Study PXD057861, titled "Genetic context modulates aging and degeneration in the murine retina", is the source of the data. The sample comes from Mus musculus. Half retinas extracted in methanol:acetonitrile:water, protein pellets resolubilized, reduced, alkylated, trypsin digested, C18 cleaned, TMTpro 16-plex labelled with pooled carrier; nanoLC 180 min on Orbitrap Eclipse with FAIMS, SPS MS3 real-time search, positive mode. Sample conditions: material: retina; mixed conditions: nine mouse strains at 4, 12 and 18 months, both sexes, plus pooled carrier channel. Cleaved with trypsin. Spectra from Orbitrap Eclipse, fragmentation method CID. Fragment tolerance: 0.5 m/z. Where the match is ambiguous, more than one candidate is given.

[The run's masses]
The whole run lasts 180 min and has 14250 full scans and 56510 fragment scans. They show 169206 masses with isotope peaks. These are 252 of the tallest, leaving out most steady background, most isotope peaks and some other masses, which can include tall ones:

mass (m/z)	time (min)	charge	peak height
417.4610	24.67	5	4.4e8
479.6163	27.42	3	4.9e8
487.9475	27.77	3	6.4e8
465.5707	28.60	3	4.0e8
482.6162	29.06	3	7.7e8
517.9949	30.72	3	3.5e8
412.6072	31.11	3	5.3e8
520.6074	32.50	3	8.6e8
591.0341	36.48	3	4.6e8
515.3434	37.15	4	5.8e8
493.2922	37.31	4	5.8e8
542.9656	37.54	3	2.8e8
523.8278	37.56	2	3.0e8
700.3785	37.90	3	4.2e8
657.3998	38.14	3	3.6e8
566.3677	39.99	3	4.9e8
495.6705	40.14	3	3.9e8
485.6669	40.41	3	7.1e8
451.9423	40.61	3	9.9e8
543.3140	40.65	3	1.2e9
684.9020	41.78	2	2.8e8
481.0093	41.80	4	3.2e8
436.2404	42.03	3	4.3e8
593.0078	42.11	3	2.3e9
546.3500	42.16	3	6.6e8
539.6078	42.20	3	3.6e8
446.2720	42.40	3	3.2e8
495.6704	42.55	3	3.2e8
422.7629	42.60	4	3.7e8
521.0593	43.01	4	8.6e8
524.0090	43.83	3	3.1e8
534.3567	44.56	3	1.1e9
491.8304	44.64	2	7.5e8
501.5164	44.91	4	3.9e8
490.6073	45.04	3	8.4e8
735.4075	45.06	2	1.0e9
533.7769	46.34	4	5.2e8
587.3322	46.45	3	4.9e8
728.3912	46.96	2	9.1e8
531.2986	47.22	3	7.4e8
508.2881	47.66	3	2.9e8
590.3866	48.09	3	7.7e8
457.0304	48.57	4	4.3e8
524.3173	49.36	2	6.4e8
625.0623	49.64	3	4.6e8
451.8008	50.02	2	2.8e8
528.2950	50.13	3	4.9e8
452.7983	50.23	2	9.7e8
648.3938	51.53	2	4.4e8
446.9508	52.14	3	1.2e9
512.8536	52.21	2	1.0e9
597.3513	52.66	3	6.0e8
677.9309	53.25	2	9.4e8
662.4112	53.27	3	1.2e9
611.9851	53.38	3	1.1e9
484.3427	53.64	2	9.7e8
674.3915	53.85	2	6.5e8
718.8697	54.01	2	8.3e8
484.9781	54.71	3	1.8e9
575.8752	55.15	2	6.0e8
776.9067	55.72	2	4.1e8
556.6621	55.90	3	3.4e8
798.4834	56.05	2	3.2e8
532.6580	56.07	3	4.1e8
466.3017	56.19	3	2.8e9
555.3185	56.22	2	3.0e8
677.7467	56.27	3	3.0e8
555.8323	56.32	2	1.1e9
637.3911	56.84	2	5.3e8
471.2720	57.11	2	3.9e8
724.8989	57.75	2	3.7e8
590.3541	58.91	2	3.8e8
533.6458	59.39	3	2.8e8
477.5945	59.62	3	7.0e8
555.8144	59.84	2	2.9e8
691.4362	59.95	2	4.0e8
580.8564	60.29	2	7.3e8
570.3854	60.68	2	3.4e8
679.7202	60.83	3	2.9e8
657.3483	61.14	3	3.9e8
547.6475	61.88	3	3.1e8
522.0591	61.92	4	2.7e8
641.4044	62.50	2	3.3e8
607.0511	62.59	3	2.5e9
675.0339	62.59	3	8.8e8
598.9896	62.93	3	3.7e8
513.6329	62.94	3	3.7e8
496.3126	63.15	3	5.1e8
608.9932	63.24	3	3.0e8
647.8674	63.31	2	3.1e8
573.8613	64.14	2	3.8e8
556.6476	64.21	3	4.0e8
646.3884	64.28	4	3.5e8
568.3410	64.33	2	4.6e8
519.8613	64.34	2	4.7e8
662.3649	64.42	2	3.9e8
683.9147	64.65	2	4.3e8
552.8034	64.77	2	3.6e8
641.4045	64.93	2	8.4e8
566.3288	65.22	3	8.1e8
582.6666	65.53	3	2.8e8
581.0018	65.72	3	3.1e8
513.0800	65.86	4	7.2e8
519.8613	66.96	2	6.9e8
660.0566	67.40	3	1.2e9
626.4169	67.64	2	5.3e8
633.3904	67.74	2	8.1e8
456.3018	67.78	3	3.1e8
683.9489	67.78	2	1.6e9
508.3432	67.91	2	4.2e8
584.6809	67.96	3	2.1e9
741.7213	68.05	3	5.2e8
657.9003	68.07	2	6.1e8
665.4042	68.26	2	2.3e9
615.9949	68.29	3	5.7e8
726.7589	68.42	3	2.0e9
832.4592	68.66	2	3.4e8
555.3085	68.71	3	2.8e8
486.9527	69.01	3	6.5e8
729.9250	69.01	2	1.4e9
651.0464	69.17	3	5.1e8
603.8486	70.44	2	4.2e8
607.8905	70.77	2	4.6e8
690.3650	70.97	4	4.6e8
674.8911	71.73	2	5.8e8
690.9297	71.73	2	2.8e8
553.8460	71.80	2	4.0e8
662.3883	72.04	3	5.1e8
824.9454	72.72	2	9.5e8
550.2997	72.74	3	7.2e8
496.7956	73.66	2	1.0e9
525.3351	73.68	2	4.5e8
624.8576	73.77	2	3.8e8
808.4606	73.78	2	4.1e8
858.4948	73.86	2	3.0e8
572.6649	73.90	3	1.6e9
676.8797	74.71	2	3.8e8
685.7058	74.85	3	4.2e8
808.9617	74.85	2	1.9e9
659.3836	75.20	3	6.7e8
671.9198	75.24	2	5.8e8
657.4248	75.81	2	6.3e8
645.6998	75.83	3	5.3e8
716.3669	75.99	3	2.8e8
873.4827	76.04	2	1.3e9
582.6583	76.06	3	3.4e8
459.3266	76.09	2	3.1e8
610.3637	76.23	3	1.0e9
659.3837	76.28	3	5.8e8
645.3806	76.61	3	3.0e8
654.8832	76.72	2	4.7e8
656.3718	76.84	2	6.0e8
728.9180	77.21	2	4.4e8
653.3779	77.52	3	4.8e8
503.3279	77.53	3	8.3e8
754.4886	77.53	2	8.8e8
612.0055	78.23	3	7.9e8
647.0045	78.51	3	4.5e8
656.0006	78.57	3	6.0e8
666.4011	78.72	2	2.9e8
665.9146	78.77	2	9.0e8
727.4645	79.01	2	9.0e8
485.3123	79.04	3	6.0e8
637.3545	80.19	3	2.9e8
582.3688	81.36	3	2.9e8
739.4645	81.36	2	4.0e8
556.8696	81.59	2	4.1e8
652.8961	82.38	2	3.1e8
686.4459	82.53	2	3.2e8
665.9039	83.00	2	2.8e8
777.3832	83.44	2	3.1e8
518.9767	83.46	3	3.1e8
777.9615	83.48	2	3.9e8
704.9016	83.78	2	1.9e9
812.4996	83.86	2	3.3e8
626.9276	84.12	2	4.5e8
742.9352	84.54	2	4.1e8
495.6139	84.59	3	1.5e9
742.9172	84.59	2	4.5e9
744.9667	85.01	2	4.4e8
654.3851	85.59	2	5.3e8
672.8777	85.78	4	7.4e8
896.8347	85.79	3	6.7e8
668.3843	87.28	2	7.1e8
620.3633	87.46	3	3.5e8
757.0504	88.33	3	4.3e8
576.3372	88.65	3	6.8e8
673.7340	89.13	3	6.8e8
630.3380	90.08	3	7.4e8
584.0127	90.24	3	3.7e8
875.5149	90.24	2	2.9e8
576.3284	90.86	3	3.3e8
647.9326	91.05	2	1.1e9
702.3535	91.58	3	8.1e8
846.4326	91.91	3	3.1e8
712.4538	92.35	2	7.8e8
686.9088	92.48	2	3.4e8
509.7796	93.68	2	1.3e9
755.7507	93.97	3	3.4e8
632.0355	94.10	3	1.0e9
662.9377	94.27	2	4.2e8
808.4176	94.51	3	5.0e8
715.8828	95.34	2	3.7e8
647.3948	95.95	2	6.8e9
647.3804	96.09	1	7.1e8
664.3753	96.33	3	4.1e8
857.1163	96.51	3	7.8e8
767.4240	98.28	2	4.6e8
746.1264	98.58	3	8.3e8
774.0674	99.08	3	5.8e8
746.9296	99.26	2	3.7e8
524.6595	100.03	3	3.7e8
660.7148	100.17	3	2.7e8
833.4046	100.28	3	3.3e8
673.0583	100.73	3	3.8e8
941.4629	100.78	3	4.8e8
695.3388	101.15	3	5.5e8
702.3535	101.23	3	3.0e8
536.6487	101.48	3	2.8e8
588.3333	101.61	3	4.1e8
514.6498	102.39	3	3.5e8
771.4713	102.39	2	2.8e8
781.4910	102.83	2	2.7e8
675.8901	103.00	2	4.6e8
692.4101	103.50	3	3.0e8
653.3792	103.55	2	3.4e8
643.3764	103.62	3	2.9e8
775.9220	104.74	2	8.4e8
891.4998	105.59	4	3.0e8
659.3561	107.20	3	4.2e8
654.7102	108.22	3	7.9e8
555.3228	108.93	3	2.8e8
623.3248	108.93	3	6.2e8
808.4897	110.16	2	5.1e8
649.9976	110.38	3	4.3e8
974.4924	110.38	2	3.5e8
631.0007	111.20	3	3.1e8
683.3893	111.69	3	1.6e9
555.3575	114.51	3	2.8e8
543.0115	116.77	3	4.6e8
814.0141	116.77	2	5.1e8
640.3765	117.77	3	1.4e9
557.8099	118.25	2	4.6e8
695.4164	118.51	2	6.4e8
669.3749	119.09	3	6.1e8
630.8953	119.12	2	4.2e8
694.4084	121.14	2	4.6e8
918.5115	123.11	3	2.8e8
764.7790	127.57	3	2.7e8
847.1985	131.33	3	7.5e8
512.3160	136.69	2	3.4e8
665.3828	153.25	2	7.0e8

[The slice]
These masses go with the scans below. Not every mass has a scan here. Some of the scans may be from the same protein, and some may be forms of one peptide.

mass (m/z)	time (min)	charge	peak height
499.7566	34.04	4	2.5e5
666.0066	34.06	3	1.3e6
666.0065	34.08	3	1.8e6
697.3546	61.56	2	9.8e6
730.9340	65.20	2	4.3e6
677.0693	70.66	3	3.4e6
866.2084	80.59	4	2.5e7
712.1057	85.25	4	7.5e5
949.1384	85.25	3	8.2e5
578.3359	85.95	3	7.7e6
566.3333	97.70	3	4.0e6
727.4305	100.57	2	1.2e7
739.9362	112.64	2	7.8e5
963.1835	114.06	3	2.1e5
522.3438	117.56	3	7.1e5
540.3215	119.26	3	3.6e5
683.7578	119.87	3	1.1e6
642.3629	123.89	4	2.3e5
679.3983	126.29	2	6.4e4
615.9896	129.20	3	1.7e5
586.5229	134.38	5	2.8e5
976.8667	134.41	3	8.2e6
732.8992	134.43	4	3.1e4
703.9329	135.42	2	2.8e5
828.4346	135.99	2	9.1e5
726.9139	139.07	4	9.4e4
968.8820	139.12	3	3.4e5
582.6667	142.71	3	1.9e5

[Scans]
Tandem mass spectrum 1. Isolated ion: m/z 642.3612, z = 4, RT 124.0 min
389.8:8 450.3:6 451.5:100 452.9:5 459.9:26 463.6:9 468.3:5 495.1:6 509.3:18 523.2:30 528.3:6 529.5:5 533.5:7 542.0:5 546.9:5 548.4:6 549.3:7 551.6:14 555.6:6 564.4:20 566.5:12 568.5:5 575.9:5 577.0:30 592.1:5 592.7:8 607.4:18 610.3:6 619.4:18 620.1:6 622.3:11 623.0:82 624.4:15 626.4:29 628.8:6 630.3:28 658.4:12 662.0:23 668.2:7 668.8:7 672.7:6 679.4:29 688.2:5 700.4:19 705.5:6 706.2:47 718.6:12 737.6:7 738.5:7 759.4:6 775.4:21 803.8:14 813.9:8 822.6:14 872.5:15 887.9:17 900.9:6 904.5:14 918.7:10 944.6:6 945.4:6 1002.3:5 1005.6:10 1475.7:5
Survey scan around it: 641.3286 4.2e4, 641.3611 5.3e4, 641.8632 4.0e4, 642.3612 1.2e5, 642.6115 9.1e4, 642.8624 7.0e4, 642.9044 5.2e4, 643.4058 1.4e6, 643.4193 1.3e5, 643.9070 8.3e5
Candidate: (tmtpro)-QSVIGDINIAC(cam)PAMLDLK(tmtpro)
Conf.: 99%
Protein: Acyl-CoA-binding domain-containing protein 7 (Acbd7, Q9D258)
Annotated peaks: 451.5 = y1; 564.4 = y2; 679.4 = y3; 626.4 = y8++; 662.0 = y9++; 718.6 = y10++; 775.4 = y11++; 619.4 = b3; 904.5 = b6; 509.3 = b7++; 566.5 = b8++; 623.0 = b9++; 658.4 = b10++; 1475.7 = b11; 738.5 = b11++; 822.6 = b13++; 887.9 = b14++; 944.6 = b15++

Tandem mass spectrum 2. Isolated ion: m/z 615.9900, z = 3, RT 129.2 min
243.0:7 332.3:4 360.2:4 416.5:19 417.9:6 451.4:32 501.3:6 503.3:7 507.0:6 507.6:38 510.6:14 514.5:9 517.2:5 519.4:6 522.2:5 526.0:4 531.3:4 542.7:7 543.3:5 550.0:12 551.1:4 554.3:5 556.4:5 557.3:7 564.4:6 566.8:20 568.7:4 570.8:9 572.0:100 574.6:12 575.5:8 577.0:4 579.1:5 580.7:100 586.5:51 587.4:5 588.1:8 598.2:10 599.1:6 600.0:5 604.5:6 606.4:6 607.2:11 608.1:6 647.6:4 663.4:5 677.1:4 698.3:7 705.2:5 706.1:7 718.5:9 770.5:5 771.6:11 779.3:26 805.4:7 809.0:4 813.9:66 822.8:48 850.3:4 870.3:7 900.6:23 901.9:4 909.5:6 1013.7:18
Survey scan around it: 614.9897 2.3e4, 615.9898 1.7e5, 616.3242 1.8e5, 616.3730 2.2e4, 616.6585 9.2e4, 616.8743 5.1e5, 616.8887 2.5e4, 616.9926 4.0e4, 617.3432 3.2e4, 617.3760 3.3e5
Candidate: (tmtpro)-LTQALDNYEGFSLA
Conf.: 90%
Protein: Hect domain and RLD 3 (Herc3, A6H6S0)
Annotated peaks: 900.6 = y8; 519.4 = b2; 647.6 = b3; 718.5 = b4; 416.5 = b5++; 779.3 = b11++; 822.8 = b12++; 501.3 = b2-H2O

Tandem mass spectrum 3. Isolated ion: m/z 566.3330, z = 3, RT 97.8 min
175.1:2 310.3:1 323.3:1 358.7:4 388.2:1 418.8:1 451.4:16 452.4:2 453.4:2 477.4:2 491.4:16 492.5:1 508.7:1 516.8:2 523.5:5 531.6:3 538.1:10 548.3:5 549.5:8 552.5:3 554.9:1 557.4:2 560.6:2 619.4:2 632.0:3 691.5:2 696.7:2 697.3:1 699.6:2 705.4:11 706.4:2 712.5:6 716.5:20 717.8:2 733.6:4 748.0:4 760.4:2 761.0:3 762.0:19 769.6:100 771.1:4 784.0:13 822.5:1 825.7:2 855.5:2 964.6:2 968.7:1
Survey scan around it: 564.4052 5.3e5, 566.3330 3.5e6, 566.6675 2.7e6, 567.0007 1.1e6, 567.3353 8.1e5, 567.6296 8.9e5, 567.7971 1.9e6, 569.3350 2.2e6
Candidate: (tmtpro)-PFYLRPPSFLR
Conf.: 99%
Protein: Alpha-crystallin B chain (Cryab, P23927)
Annotated peaks: 716.5 = y6; 358.7 = y6++; 549.5 = b2; 712.5 = b3; 825.7 = b4; 491.4 = b5++; 632.0 = b8++; 705.4 = b9++; 762.0 = b10++

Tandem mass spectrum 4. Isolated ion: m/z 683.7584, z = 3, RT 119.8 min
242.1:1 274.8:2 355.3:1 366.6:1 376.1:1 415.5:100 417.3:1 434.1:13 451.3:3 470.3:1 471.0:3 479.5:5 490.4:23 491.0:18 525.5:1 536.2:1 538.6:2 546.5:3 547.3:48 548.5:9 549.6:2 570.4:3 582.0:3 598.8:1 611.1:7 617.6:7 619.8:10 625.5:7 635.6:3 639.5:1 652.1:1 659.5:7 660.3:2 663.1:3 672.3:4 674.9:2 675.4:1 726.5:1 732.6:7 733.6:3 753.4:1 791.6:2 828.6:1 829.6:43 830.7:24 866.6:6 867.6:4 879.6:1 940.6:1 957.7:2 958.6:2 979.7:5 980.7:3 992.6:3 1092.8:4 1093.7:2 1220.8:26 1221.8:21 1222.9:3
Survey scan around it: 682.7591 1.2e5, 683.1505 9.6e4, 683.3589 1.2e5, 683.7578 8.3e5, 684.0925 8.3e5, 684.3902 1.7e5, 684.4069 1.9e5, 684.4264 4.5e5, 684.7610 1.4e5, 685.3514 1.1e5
Candidate: (tmtpro)-ALTYLLLQPPSPK(tmtpro)
Conf.: 99%
Protein: WD repeat-containing protein 7 (Wdr7, Q920I9)
Annotated peaks: 451.3 = y1; 548.5 = y2; 635.6 = y3; 732.6 = y4; 829.6 = y5; 415.5 = y5++; 957.7 = y6; 479.5 = y6++; 866.6 = b5; 434.1 = b5++; 979.7 = b6; 490.4 = b6++; 1092.8 = b7; 547.3 = b7++; 1220.8 = b8; 611.1 = b8++; 659.5 = b9++; 617.6 = y3-H2O; 549.6 = y2 isotope; 733.6 = y4 isotope; 830.7 = y5 isotope; 867.6 = b5 isotope; 980.7 = b6 isotope; 1093.7 = b7 isotope; 1221.8 = b8 isotope

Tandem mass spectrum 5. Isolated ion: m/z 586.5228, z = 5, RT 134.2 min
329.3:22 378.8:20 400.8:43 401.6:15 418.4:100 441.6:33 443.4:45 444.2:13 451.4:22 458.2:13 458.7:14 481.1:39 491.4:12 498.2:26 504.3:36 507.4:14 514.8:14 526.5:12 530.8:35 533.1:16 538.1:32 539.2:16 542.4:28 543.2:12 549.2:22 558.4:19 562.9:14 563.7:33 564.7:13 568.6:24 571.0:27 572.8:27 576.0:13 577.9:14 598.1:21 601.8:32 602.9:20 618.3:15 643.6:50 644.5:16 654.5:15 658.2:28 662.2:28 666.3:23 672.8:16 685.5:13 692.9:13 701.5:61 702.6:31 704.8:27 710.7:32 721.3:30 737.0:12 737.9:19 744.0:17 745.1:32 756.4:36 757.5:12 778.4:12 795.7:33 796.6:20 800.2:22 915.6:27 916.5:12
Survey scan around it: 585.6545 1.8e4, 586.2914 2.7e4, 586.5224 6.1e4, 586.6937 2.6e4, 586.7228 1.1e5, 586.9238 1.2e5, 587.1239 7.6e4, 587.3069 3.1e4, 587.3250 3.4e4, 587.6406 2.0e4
Candidate: (tmtpro)-IPADVDPLTITSSLSSDGVLTVNGPR
Conf.: 99%
Protein: Alpha-crystallin B chain (Cryab, P23927)
Annotated peaks: 329.3 = y3; 443.4 = y4; 542.4 = y5; 643.6 = y6; 756.4 = y7; 658.2 = y13++; 745.1 = y15++; 795.7 = y16++; 418.4 = b1; 915.6 = b6; 701.5 = b4 or y14++; 543.2 = y5 isotope; 644.5 = y6 isotope; 757.5 = y7 isotope; 916.5 = b6 isotope

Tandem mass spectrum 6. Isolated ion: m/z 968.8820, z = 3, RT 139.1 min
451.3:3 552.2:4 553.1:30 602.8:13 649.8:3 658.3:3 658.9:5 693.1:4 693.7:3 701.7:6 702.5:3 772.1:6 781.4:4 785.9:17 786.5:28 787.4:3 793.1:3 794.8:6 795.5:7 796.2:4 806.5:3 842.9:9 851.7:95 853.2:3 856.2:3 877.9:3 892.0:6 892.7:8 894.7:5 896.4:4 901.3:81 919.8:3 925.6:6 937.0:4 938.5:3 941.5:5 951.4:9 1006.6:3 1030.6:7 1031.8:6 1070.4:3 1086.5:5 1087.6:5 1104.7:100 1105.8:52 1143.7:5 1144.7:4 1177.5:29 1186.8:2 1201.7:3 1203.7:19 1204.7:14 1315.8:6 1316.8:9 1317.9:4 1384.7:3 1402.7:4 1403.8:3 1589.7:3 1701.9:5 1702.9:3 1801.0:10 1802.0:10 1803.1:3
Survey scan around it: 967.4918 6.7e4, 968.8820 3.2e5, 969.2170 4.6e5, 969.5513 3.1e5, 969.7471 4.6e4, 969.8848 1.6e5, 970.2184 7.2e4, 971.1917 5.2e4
Candidate: (tmtpro)-VVNLNGELGDSWIVPLDNLTK(tmtpro)
Conf.: 99%
Protein: Podocalyxin (Podxl, Q9R0M4)
Annotated peaks: 451.3 = y1; 1104.7 = y7; 553.1 = y7++; 1203.7 = y8; 602.8 = y8++; 1316.8 = y9; 853.2 = y12++; 1201.7 = y19++; 1030.6 = b7; 1143.7 = b8; 1315.8 = b10; 658.3 = b10++; 1402.7 = b11; 1701.9 = b13; 851.7 = b13++; 1801.0 = b14; 901.3 = b14++; 1177.5 = b19++; 1186.8 = y8-NH3; 1384.7 = b11-H2O; 693.1 = b11-H2O++; 785.9 = b12-H2O++; 892.0 = b14-H2O++; 842.9 = b13-H2O++ or b13-NH3++; 1105.8 = y7 isotope; 1204.7 = y8 isotope; 1317.9 = y9 isotope; 1403.8 = b11 isotope; 1702.9 = b13 isotope; 1802.0 = b14 isotope

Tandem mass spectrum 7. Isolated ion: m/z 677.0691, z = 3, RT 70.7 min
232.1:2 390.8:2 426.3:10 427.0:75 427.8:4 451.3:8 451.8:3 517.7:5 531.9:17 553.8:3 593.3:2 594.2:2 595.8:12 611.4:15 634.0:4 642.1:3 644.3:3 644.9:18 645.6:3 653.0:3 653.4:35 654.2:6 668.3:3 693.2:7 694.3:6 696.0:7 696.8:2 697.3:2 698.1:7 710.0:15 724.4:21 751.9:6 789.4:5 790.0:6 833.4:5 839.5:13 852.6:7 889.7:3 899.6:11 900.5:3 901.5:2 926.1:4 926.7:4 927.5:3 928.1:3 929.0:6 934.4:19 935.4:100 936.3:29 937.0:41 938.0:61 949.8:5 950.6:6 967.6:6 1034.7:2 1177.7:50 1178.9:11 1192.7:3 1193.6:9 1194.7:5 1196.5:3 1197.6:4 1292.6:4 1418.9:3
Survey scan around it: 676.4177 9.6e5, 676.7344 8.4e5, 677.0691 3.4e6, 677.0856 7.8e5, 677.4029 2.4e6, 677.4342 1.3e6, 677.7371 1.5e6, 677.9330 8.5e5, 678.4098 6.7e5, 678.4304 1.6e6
Candidate: (tmtpro)-K(tmtpro)DPLQDIC(cam)K(tmtpro)
Conf.: 99%
Protein: Glucose 1,6-bisphosphate synthase (Pgm2l1, Q8CAA7)
Annotated peaks: 451.3 = y1; 611.4 = y2; 724.4 = y3; 839.5 = y4; 967.6 = y5; 1177.7 = y7; 1292.6 = y8; 852.6 = b2; 427.0 = b2++; 949.8 = b3; 595.8 = b5++; 653.4 = b6++; 1418.9 = b7; 710.0 = b7++; 790.0 = b8++; 531.9 = b4++ or y6-H2O++; 1178.9 = y7 isotope

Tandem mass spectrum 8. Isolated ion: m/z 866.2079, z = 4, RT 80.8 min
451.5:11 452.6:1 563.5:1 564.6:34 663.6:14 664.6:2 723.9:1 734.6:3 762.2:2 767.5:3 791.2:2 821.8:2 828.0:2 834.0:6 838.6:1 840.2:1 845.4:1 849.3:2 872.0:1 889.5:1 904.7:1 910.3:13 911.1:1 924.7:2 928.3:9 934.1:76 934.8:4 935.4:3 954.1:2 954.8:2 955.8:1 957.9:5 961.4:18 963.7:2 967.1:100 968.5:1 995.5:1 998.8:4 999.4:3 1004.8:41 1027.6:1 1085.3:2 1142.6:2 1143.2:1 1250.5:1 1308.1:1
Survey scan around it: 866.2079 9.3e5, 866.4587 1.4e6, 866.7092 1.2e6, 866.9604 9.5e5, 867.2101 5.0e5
Candidate: unidentified

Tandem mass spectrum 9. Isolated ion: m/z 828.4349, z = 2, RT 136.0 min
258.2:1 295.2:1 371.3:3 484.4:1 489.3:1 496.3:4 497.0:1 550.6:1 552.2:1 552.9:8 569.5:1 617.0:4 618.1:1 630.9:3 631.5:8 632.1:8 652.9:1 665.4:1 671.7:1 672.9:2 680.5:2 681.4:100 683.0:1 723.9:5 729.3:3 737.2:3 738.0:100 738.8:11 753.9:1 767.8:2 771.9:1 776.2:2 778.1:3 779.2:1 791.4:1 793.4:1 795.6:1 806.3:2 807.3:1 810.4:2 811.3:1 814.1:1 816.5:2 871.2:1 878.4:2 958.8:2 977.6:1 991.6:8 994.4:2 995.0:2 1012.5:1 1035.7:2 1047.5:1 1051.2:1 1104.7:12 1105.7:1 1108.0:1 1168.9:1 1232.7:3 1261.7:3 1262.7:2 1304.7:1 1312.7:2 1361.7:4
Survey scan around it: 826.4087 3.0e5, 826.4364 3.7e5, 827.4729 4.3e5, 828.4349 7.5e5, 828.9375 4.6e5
Candidate: (tmtpro)-NMAEQIIQEIY
Conf.: 90%
Protein: Transketolase (Tkt, P40142)
Annotated peaks: 991.6 = b6; 1104.7 = b7; 1232.7 = b8; 1361.7 = b9; 1105.7 = b7 isotope

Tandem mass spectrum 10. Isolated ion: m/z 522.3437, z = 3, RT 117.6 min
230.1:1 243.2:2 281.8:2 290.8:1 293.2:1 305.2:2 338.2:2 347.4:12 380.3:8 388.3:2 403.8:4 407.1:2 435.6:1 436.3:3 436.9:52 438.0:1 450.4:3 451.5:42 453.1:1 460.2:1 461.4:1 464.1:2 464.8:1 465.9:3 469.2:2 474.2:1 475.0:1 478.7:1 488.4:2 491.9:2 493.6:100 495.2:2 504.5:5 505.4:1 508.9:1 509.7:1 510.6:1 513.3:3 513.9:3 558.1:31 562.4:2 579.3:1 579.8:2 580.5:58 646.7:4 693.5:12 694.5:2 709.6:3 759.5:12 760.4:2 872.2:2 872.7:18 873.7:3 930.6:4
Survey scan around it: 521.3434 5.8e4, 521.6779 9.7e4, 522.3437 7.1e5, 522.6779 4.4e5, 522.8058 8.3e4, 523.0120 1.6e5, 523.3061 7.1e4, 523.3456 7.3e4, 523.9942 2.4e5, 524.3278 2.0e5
Candidate: (tmtpro)-VIEILIEK(tmtpro)
Conf.: 98%
Protein: WD repeat-containing protein 7 (Wdr7, Q920I9) (or a close relative)
Annotated peaks: 451.5 = y1; 580.5 = y2; 693.5 = y3; 347.4 = y3++; 403.8 = y4++; 646.7 = b3; 759.5 = b4; 380.3 = b4++; 872.7 = b5; 436.9 = b5++; 493.6 = b6++; 558.1 = b7++; 562.4 = y2-H2O; 694.5 = y3 isotope; 760.4 = b4 isotope; 873.7 = b5 isotope

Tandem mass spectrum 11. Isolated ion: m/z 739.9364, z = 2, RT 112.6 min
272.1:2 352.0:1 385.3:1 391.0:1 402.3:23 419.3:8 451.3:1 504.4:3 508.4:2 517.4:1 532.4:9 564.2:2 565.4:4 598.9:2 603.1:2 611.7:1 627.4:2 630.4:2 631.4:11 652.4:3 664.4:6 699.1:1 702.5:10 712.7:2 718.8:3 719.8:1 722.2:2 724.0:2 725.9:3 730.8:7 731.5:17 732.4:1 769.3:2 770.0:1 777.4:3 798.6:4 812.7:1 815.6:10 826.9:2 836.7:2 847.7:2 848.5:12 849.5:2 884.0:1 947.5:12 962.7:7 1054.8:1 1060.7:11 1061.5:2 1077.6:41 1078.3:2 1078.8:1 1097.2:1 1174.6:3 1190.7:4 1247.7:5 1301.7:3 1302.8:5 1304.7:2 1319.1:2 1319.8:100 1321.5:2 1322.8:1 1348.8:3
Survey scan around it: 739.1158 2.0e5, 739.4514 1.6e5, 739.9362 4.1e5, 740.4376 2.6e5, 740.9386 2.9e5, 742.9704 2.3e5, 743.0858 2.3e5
Candidate: (tmtpro)-NLVAIFDINR
Conf.: 99%
Protein: Transketolase (Tkt, P40142)
Annotated peaks: 402.3 = y3; 664.4 = y5; 777.4 = y6; 848.5 = y7; 947.5 = y8; 1060.7 = y9; 419.3 = b1; 532.4 = b2; 631.4 = b3; 702.5 = b4; 815.6 = b5; 962.7 = b6; 1077.6 = b7; 1190.7 = b8; 1304.7 = b9; 798.6 = b5-NH3; 504.4 = a2; 849.5 = y7 isotope; 1061.5 = y9 isotope

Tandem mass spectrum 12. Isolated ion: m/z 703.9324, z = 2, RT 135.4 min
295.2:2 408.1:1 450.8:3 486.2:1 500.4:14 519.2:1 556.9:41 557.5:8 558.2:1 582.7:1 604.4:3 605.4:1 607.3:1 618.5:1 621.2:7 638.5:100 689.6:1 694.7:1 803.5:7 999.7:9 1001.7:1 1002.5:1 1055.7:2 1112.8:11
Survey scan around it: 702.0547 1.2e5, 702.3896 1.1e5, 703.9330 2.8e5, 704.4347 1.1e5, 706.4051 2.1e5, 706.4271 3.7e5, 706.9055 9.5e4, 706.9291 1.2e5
Candidate: (tmtpro)-TVIANPVLYL
Conf.: 90%
Protein: DmX-like protein 2 (Dmxl2, Q8BPN8)
Annotated peaks: 295.2 = y2; 604.4 = y5; 618.5 = b3; 803.5 = b5; 999.7 = b7; 1112.8 = b8; 605.4 = y5 isotope

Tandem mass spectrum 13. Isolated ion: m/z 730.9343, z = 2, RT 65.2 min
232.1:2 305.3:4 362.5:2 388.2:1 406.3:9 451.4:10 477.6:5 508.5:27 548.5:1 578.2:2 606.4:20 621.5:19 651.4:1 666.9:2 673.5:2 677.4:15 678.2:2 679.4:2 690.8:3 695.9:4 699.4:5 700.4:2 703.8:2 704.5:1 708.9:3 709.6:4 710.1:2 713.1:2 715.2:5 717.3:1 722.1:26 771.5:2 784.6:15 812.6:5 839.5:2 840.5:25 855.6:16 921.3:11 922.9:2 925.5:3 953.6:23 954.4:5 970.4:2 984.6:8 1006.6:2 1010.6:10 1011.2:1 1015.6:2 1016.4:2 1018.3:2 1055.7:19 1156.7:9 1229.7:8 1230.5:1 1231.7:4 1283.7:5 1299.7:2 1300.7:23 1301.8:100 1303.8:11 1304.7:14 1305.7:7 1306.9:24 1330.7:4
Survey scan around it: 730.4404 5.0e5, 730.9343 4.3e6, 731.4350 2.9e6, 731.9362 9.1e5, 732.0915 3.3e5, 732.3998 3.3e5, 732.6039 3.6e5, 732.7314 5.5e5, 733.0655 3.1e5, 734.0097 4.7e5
Candidate: (tmtpro)-TAEAYLGK(tmtpro)
Conf.: 99%
Protein: Endoplasmic reticulum chaperone BiP (Hspa5, P20029)
Annotated peaks: 451.4 = y1; 508.5 = y2; 621.5 = y3; 784.6 = y4; 855.6 = y5; 984.6 = y6; 1055.7 = y7; 406.3 = b1; 606.4 = b3; 677.4 = b4; 840.5 = b5; 953.6 = b6; 1010.6 = b7; 925.5 = a6; 722.1 = prec-H2O++; 954.4 = b6 isotope

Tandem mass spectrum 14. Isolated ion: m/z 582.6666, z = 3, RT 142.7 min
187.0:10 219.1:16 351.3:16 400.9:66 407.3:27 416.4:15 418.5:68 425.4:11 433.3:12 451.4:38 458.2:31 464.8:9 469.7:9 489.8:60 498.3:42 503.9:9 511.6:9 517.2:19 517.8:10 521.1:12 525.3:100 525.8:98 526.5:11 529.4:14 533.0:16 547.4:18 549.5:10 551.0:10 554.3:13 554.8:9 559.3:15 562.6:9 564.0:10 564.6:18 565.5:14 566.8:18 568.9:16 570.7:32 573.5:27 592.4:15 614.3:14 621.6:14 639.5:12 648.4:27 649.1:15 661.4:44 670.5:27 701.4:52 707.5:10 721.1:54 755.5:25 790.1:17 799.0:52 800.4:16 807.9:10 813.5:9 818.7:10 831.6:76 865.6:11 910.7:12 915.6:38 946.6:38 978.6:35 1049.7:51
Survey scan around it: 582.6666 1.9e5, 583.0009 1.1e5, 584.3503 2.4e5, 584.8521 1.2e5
Candidate: (tmtpro)-IPADVDPLTITSSL
Conf.: 99%
Protein: Alpha-crystallin B chain (Cryab, P23927)
Annotated peaks: 219.1 = y2; 407.3 = y4; 831.6 = y8; 946.6 = y9; 418.5 = b1; 701.4 = b4; 915.6 = b6; 670.5 = b10++; 721.1 = b11++; 661.4 = b10-H2O++; 755.5 = b12-H2O++; 799.0 = b13-H2O++

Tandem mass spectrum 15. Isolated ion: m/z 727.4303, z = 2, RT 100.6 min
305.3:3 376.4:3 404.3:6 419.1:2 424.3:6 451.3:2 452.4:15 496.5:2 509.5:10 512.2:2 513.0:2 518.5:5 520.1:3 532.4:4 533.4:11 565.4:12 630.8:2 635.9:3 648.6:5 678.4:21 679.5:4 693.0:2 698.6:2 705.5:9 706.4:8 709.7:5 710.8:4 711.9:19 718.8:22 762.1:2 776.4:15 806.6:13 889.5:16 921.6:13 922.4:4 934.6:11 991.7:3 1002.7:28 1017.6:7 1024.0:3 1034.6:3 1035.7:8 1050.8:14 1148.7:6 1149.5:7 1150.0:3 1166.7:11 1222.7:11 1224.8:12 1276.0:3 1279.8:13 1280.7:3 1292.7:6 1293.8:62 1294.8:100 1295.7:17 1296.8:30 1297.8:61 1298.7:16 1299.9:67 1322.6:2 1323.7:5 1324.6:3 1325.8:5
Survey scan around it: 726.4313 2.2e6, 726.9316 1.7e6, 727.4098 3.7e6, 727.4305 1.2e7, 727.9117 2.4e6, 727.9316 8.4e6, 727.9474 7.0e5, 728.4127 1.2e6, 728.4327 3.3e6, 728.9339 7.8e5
Candidate: (tmtpro)-FLLQQTMLR
Conf.: 99%
Protein: Lactoylglutathione lyase (Glo1, Q9CPU0)
Annotated peaks: 776.4 = y6; 889.5 = y7; 1002.7 = y8; 452.4 = b1; 565.4 = b2; 678.4 = b3; 806.6 = b4; 934.6 = b5; 1035.7 = b6; 1166.7 = b7; 1279.8 = b8; 1017.6 = b6-H2O; 1148.7 = b7-H2O; 424.3 = a1; 679.5 = b3 isotope; 1280.7 = b8 isotope

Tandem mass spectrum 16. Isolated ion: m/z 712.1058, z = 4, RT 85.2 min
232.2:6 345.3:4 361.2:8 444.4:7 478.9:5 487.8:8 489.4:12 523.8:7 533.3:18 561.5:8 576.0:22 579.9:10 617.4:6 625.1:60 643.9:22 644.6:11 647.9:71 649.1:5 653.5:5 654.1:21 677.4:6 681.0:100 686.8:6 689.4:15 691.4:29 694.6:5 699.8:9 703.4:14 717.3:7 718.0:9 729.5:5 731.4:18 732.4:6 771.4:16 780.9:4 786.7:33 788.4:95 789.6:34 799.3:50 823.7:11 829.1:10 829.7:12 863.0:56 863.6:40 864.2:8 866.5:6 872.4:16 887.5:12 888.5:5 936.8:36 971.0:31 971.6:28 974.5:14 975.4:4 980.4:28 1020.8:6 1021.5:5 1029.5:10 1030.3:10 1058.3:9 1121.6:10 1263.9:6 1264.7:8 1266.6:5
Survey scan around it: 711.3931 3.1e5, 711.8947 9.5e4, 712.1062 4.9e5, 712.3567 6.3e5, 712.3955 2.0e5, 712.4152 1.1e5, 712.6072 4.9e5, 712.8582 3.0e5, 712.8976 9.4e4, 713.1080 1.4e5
Candidate: (tmtpro)-LAC(cam)THTGIQFYQFSVGNQQEGR
Conf.: 99%
Protein: WD repeat-containing protein 7 (Wdr7, Q920I9)
Annotated peaks: 232.2 = y2; 361.2 = y3; 617.4 = y5; 731.4 = y6; 788.4 = y7; 974.5 = y9; 487.8 = y9++; 1121.6 = y10; 561.5 = y10++; 625.1 = y11++; 786.7 = y20+++; 579.9 = b8++; 643.9 = b9++; 799.3 = b11++; 863.0 = b12++; 936.8 = b13++; 1029.5 = b15++; 1058.3 = b16++; 1020.8 = b15-H2O++; 489.4 = b2 or y4; 771.4 = y7-NH3 or y13-H2O++; 887.5 = y8 or b5; 971.0 = b14-H2O++ or y17-H2O++; 980.4 = b14++ or y17++; 789.6 = y7 isotope; 975.4 = y9 isotope

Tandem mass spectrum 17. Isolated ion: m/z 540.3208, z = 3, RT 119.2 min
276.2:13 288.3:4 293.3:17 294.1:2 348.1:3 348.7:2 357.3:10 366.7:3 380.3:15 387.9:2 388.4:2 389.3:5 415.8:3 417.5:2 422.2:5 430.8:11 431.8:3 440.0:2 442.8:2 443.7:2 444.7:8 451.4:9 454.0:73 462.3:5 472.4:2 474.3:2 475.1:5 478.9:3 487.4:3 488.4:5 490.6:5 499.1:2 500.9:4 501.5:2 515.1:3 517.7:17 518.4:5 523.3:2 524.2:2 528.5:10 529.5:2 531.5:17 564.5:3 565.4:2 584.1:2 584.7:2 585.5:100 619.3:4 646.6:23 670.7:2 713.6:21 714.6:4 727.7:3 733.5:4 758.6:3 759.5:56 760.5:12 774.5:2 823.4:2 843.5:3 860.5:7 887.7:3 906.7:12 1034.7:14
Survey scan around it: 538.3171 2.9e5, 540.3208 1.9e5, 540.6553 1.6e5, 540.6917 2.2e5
Candidate: (tmtpro)-VLELFQPAELR
Conf.: 99%
Protein: Hect domain and RLD 3 (Herc3, A6H6S0)
Annotated peaks: 288.3 = y2; 488.4 = y4; 585.5 = y5; 293.3 = y5++; 713.6 = y6; 357.3 = y6++; 860.5 = y7; 430.8 = y7++; 487.4 = y8++; 646.6 = b3; 759.5 = b4; 380.3 = b4++; 906.7 = b5; 454.0 = b5++; 1034.7 = b6; 517.7 = b2 or b6++; 714.6 = y6 isotope; 760.5 = b4 isotope

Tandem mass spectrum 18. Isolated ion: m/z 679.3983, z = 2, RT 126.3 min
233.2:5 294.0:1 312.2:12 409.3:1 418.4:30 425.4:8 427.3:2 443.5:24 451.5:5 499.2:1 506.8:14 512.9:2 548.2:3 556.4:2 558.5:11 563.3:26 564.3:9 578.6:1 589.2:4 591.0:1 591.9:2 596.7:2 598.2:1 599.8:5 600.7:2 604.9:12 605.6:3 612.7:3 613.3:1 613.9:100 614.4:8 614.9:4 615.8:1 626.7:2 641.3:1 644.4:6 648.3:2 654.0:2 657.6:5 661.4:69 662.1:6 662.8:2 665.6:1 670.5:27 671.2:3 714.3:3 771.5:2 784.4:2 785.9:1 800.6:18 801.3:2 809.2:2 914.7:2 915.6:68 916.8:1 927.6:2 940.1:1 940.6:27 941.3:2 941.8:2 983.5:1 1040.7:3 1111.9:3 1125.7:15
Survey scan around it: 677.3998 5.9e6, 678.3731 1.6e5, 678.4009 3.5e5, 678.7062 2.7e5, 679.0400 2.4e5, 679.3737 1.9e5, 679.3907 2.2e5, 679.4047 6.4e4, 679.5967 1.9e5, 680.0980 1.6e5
Against scan 14, this peptide measures about 388.20 Da lighter. Shared peaks include that scan's b1 and b6. Moved by the same mass: that scan's y8 to 443.5 (y4 here).
Candidate: (tmtpro)-IPADVDPLTI
Conf.: 99%
Protein: Alpha-crystallin B chain (Cryab, P23927)
Annotated peaks: 233.2 = y2; 443.5 = y4; 657.6 = y6; 940.6 = y9; 418.4 = b1; 800.6 = b5; 915.6 = b6; 1125.7 = b8; 425.4 = y4-H2O; 558.5 = a3 or y5; 670.5 = prec-H2O++

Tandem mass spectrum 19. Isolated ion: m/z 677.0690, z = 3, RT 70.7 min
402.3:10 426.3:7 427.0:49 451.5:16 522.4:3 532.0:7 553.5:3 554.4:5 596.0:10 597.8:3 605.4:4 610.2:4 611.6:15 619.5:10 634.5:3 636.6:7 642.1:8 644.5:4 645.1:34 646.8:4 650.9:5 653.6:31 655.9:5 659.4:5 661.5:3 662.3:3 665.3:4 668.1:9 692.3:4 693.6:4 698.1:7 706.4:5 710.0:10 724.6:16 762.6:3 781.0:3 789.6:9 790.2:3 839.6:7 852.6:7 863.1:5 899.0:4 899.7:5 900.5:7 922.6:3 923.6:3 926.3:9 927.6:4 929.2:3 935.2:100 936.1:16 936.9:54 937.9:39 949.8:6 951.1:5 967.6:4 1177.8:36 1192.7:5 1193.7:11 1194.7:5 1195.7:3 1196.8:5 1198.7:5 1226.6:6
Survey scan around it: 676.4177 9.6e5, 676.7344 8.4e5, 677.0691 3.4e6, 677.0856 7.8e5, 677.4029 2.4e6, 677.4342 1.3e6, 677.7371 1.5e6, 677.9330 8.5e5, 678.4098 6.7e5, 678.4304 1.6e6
Same precursor as scan 7 and at about the same time. Recurring here: that scan's b7++, b8++, y1, y2, y3, y4, y5 and y7.
Candidate: (tmtpro)-K(tmtpro)DPLQDIC(cam)K(tmtpro)
Conf.: 99%
Protein: Glucose 1,6-bisphosphate synthase (Pgm2l1, Q8CAA7)
Annotated peaks: 451.5 = y1; 611.6 = y2; 724.6 = y3; 839.6 = y4; 967.6 = y5; 1177.8 = y7; 427.0 = b2++; 949.8 = b3; 596.0 = b5++; 653.6 = b6++; 710.0 = b7++; 790.2 = b8++

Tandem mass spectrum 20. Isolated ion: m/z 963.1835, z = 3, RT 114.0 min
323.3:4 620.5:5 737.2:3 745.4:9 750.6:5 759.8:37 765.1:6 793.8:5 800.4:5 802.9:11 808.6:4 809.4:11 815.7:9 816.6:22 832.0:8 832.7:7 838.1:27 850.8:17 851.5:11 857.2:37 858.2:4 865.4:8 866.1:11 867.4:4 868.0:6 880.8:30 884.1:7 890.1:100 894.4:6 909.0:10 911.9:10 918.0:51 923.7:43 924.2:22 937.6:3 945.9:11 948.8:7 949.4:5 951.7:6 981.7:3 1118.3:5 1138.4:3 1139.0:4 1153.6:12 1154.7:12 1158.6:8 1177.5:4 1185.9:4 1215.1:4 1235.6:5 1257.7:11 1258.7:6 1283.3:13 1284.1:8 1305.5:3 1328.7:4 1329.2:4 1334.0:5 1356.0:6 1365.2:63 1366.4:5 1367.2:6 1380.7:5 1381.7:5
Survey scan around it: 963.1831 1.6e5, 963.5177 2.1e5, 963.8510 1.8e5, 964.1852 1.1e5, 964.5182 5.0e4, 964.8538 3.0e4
Candidate: not identified

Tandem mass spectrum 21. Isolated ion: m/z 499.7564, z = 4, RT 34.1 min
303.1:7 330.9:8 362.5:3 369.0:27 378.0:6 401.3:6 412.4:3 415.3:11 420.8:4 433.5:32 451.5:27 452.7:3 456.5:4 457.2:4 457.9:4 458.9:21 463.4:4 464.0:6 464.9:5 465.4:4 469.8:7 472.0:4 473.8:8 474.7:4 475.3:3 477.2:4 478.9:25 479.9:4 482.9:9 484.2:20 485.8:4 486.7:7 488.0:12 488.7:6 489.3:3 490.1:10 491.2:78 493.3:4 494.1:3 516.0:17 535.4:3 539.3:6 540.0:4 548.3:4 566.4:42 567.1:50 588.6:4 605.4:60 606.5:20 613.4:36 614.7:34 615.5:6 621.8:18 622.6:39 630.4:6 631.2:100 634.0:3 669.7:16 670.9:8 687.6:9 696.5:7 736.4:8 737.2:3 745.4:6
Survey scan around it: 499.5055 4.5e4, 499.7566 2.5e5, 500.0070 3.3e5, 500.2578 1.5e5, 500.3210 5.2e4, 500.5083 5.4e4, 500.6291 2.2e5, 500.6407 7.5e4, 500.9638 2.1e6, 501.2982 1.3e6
Candidate: (tmtpro)-GQDMETEAHQNK(tmtpro)
Conf.: 99%
Protein: Transmembrane emp24 domain-containing protein 2 (Tmed2, Q9R0Q3)
Annotated peaks: 516.0 = y6++; 566.4 = y7++; 631.2 = y8++; 605.4 = b3; 736.4 = b4; 369.0 = b4++; 484.2 = b6++; 687.6 = y9-H2O++; 433.5 = y1-H2O or b5++; 451.5 = y1 or y5++; 606.5 = b3 isotope

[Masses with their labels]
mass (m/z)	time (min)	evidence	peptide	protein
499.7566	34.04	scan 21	(tmtpro)-GQDMETEAHQNK(tmtpro)	Tmed2
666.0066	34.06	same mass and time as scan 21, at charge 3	(tmtpro)-GQDMETEAHQNK(tmtpro)	Tmed2
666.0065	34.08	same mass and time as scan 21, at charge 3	(tmtpro)-GQDMETEAHQNK(tmtpro)	Tmed2
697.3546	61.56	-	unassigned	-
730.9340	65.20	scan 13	(tmtpro)-TAEAYLGK(tmtpro)	Hspa5
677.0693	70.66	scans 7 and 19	(tmtpro)-K(tmtpro)DPLQDIC(cam)K(tmtpro)	Pgm2l1
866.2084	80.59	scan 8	unassigned	-
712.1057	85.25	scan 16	(tmtpro)-LAC(cam)THTGIQFYQFSVGNQQEGR	Wdr7
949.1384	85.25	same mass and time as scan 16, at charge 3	(tmtpro)-LAC(cam)THTGIQFYQFSVGNQQEGR	Wdr7
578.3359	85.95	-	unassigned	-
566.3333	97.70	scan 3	(tmtpro)-PFYLRPPSFLR	Cryab
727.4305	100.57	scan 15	(tmtpro)-FLLQQTMLR	Glo1
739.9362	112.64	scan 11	(tmtpro)-NLVAIFDINR	Tkt
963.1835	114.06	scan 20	unassigned	-
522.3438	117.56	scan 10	(tmtpro)-VIEILIEK(tmtpro)	Wdr7 (or a close relative)
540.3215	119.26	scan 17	(tmtpro)-VLELFQPAELR	Herc3
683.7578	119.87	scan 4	(tmtpro)-ALTYLLLQPPSPK(tmtpro)	Wdr7
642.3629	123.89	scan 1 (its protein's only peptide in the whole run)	(tmtpro)-QSVIGDINIAC(cam)PAMLDLK(tmtpro)	Acbd7 (rests on one peptide)
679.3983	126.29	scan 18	(tmtpro)-IPADVDPLTI	Cryab
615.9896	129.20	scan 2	(tmtpro)-LTQALDNYEGFSLA	Herc3
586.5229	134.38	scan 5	(tmtpro)-IPADVDPLTITSSLSSDGVLTVNGPR	Cryab
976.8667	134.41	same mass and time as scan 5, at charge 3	(tmtpro)-IPADVDPLTITSSLSSDGVLTVNGPR	Cryab
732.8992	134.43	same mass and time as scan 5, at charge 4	(tmtpro)-IPADVDPLTITSSLSSDGVLTVNGPR	Cryab
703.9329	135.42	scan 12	(tmtpro)-TVIANPVLYL	Dmxl2
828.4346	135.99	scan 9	(tmtpro)-NMAEQIIQEIY	Tkt
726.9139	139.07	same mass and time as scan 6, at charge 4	(tmtpro)-VVNLNGELGDSWIVPLDNLTK(tmtpro)	Podxl
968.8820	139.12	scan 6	(tmtpro)-VVNLNGELGDSWIVPLDNLTK(tmtpro)	Podxl
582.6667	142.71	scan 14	(tmtpro)-IPADVDPLTITSSL	Cryab

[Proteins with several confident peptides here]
- Scans 2 and 17: 2 peptides of Hect domain and RLD 3 (Herc3, A6H6S0). These scans cover residues 921-931 and 1037-1050 of its 1050 residues.
- Scans 3, 5, 14 and 18: 4 peptides of Alpha-crystallin B chain (Cryab, P23927). These scans cover residues 46-56 and 124-149 of its 175 residues.
- Scans 4, 10 and 16: 3 peptides of WD repeat-containing protein 7 (Wdr7, Q920I9). These scans cover residues 107-128, 1177-1189 and 1308-1315 of its 1489 residues. 1 of the peptides could also come from a close relative.
- Scans 9 and 11: 2 peptides of Transketolase (Tkt, P40142). These scans cover residues 177-186 and 265-275 of its 623 residues.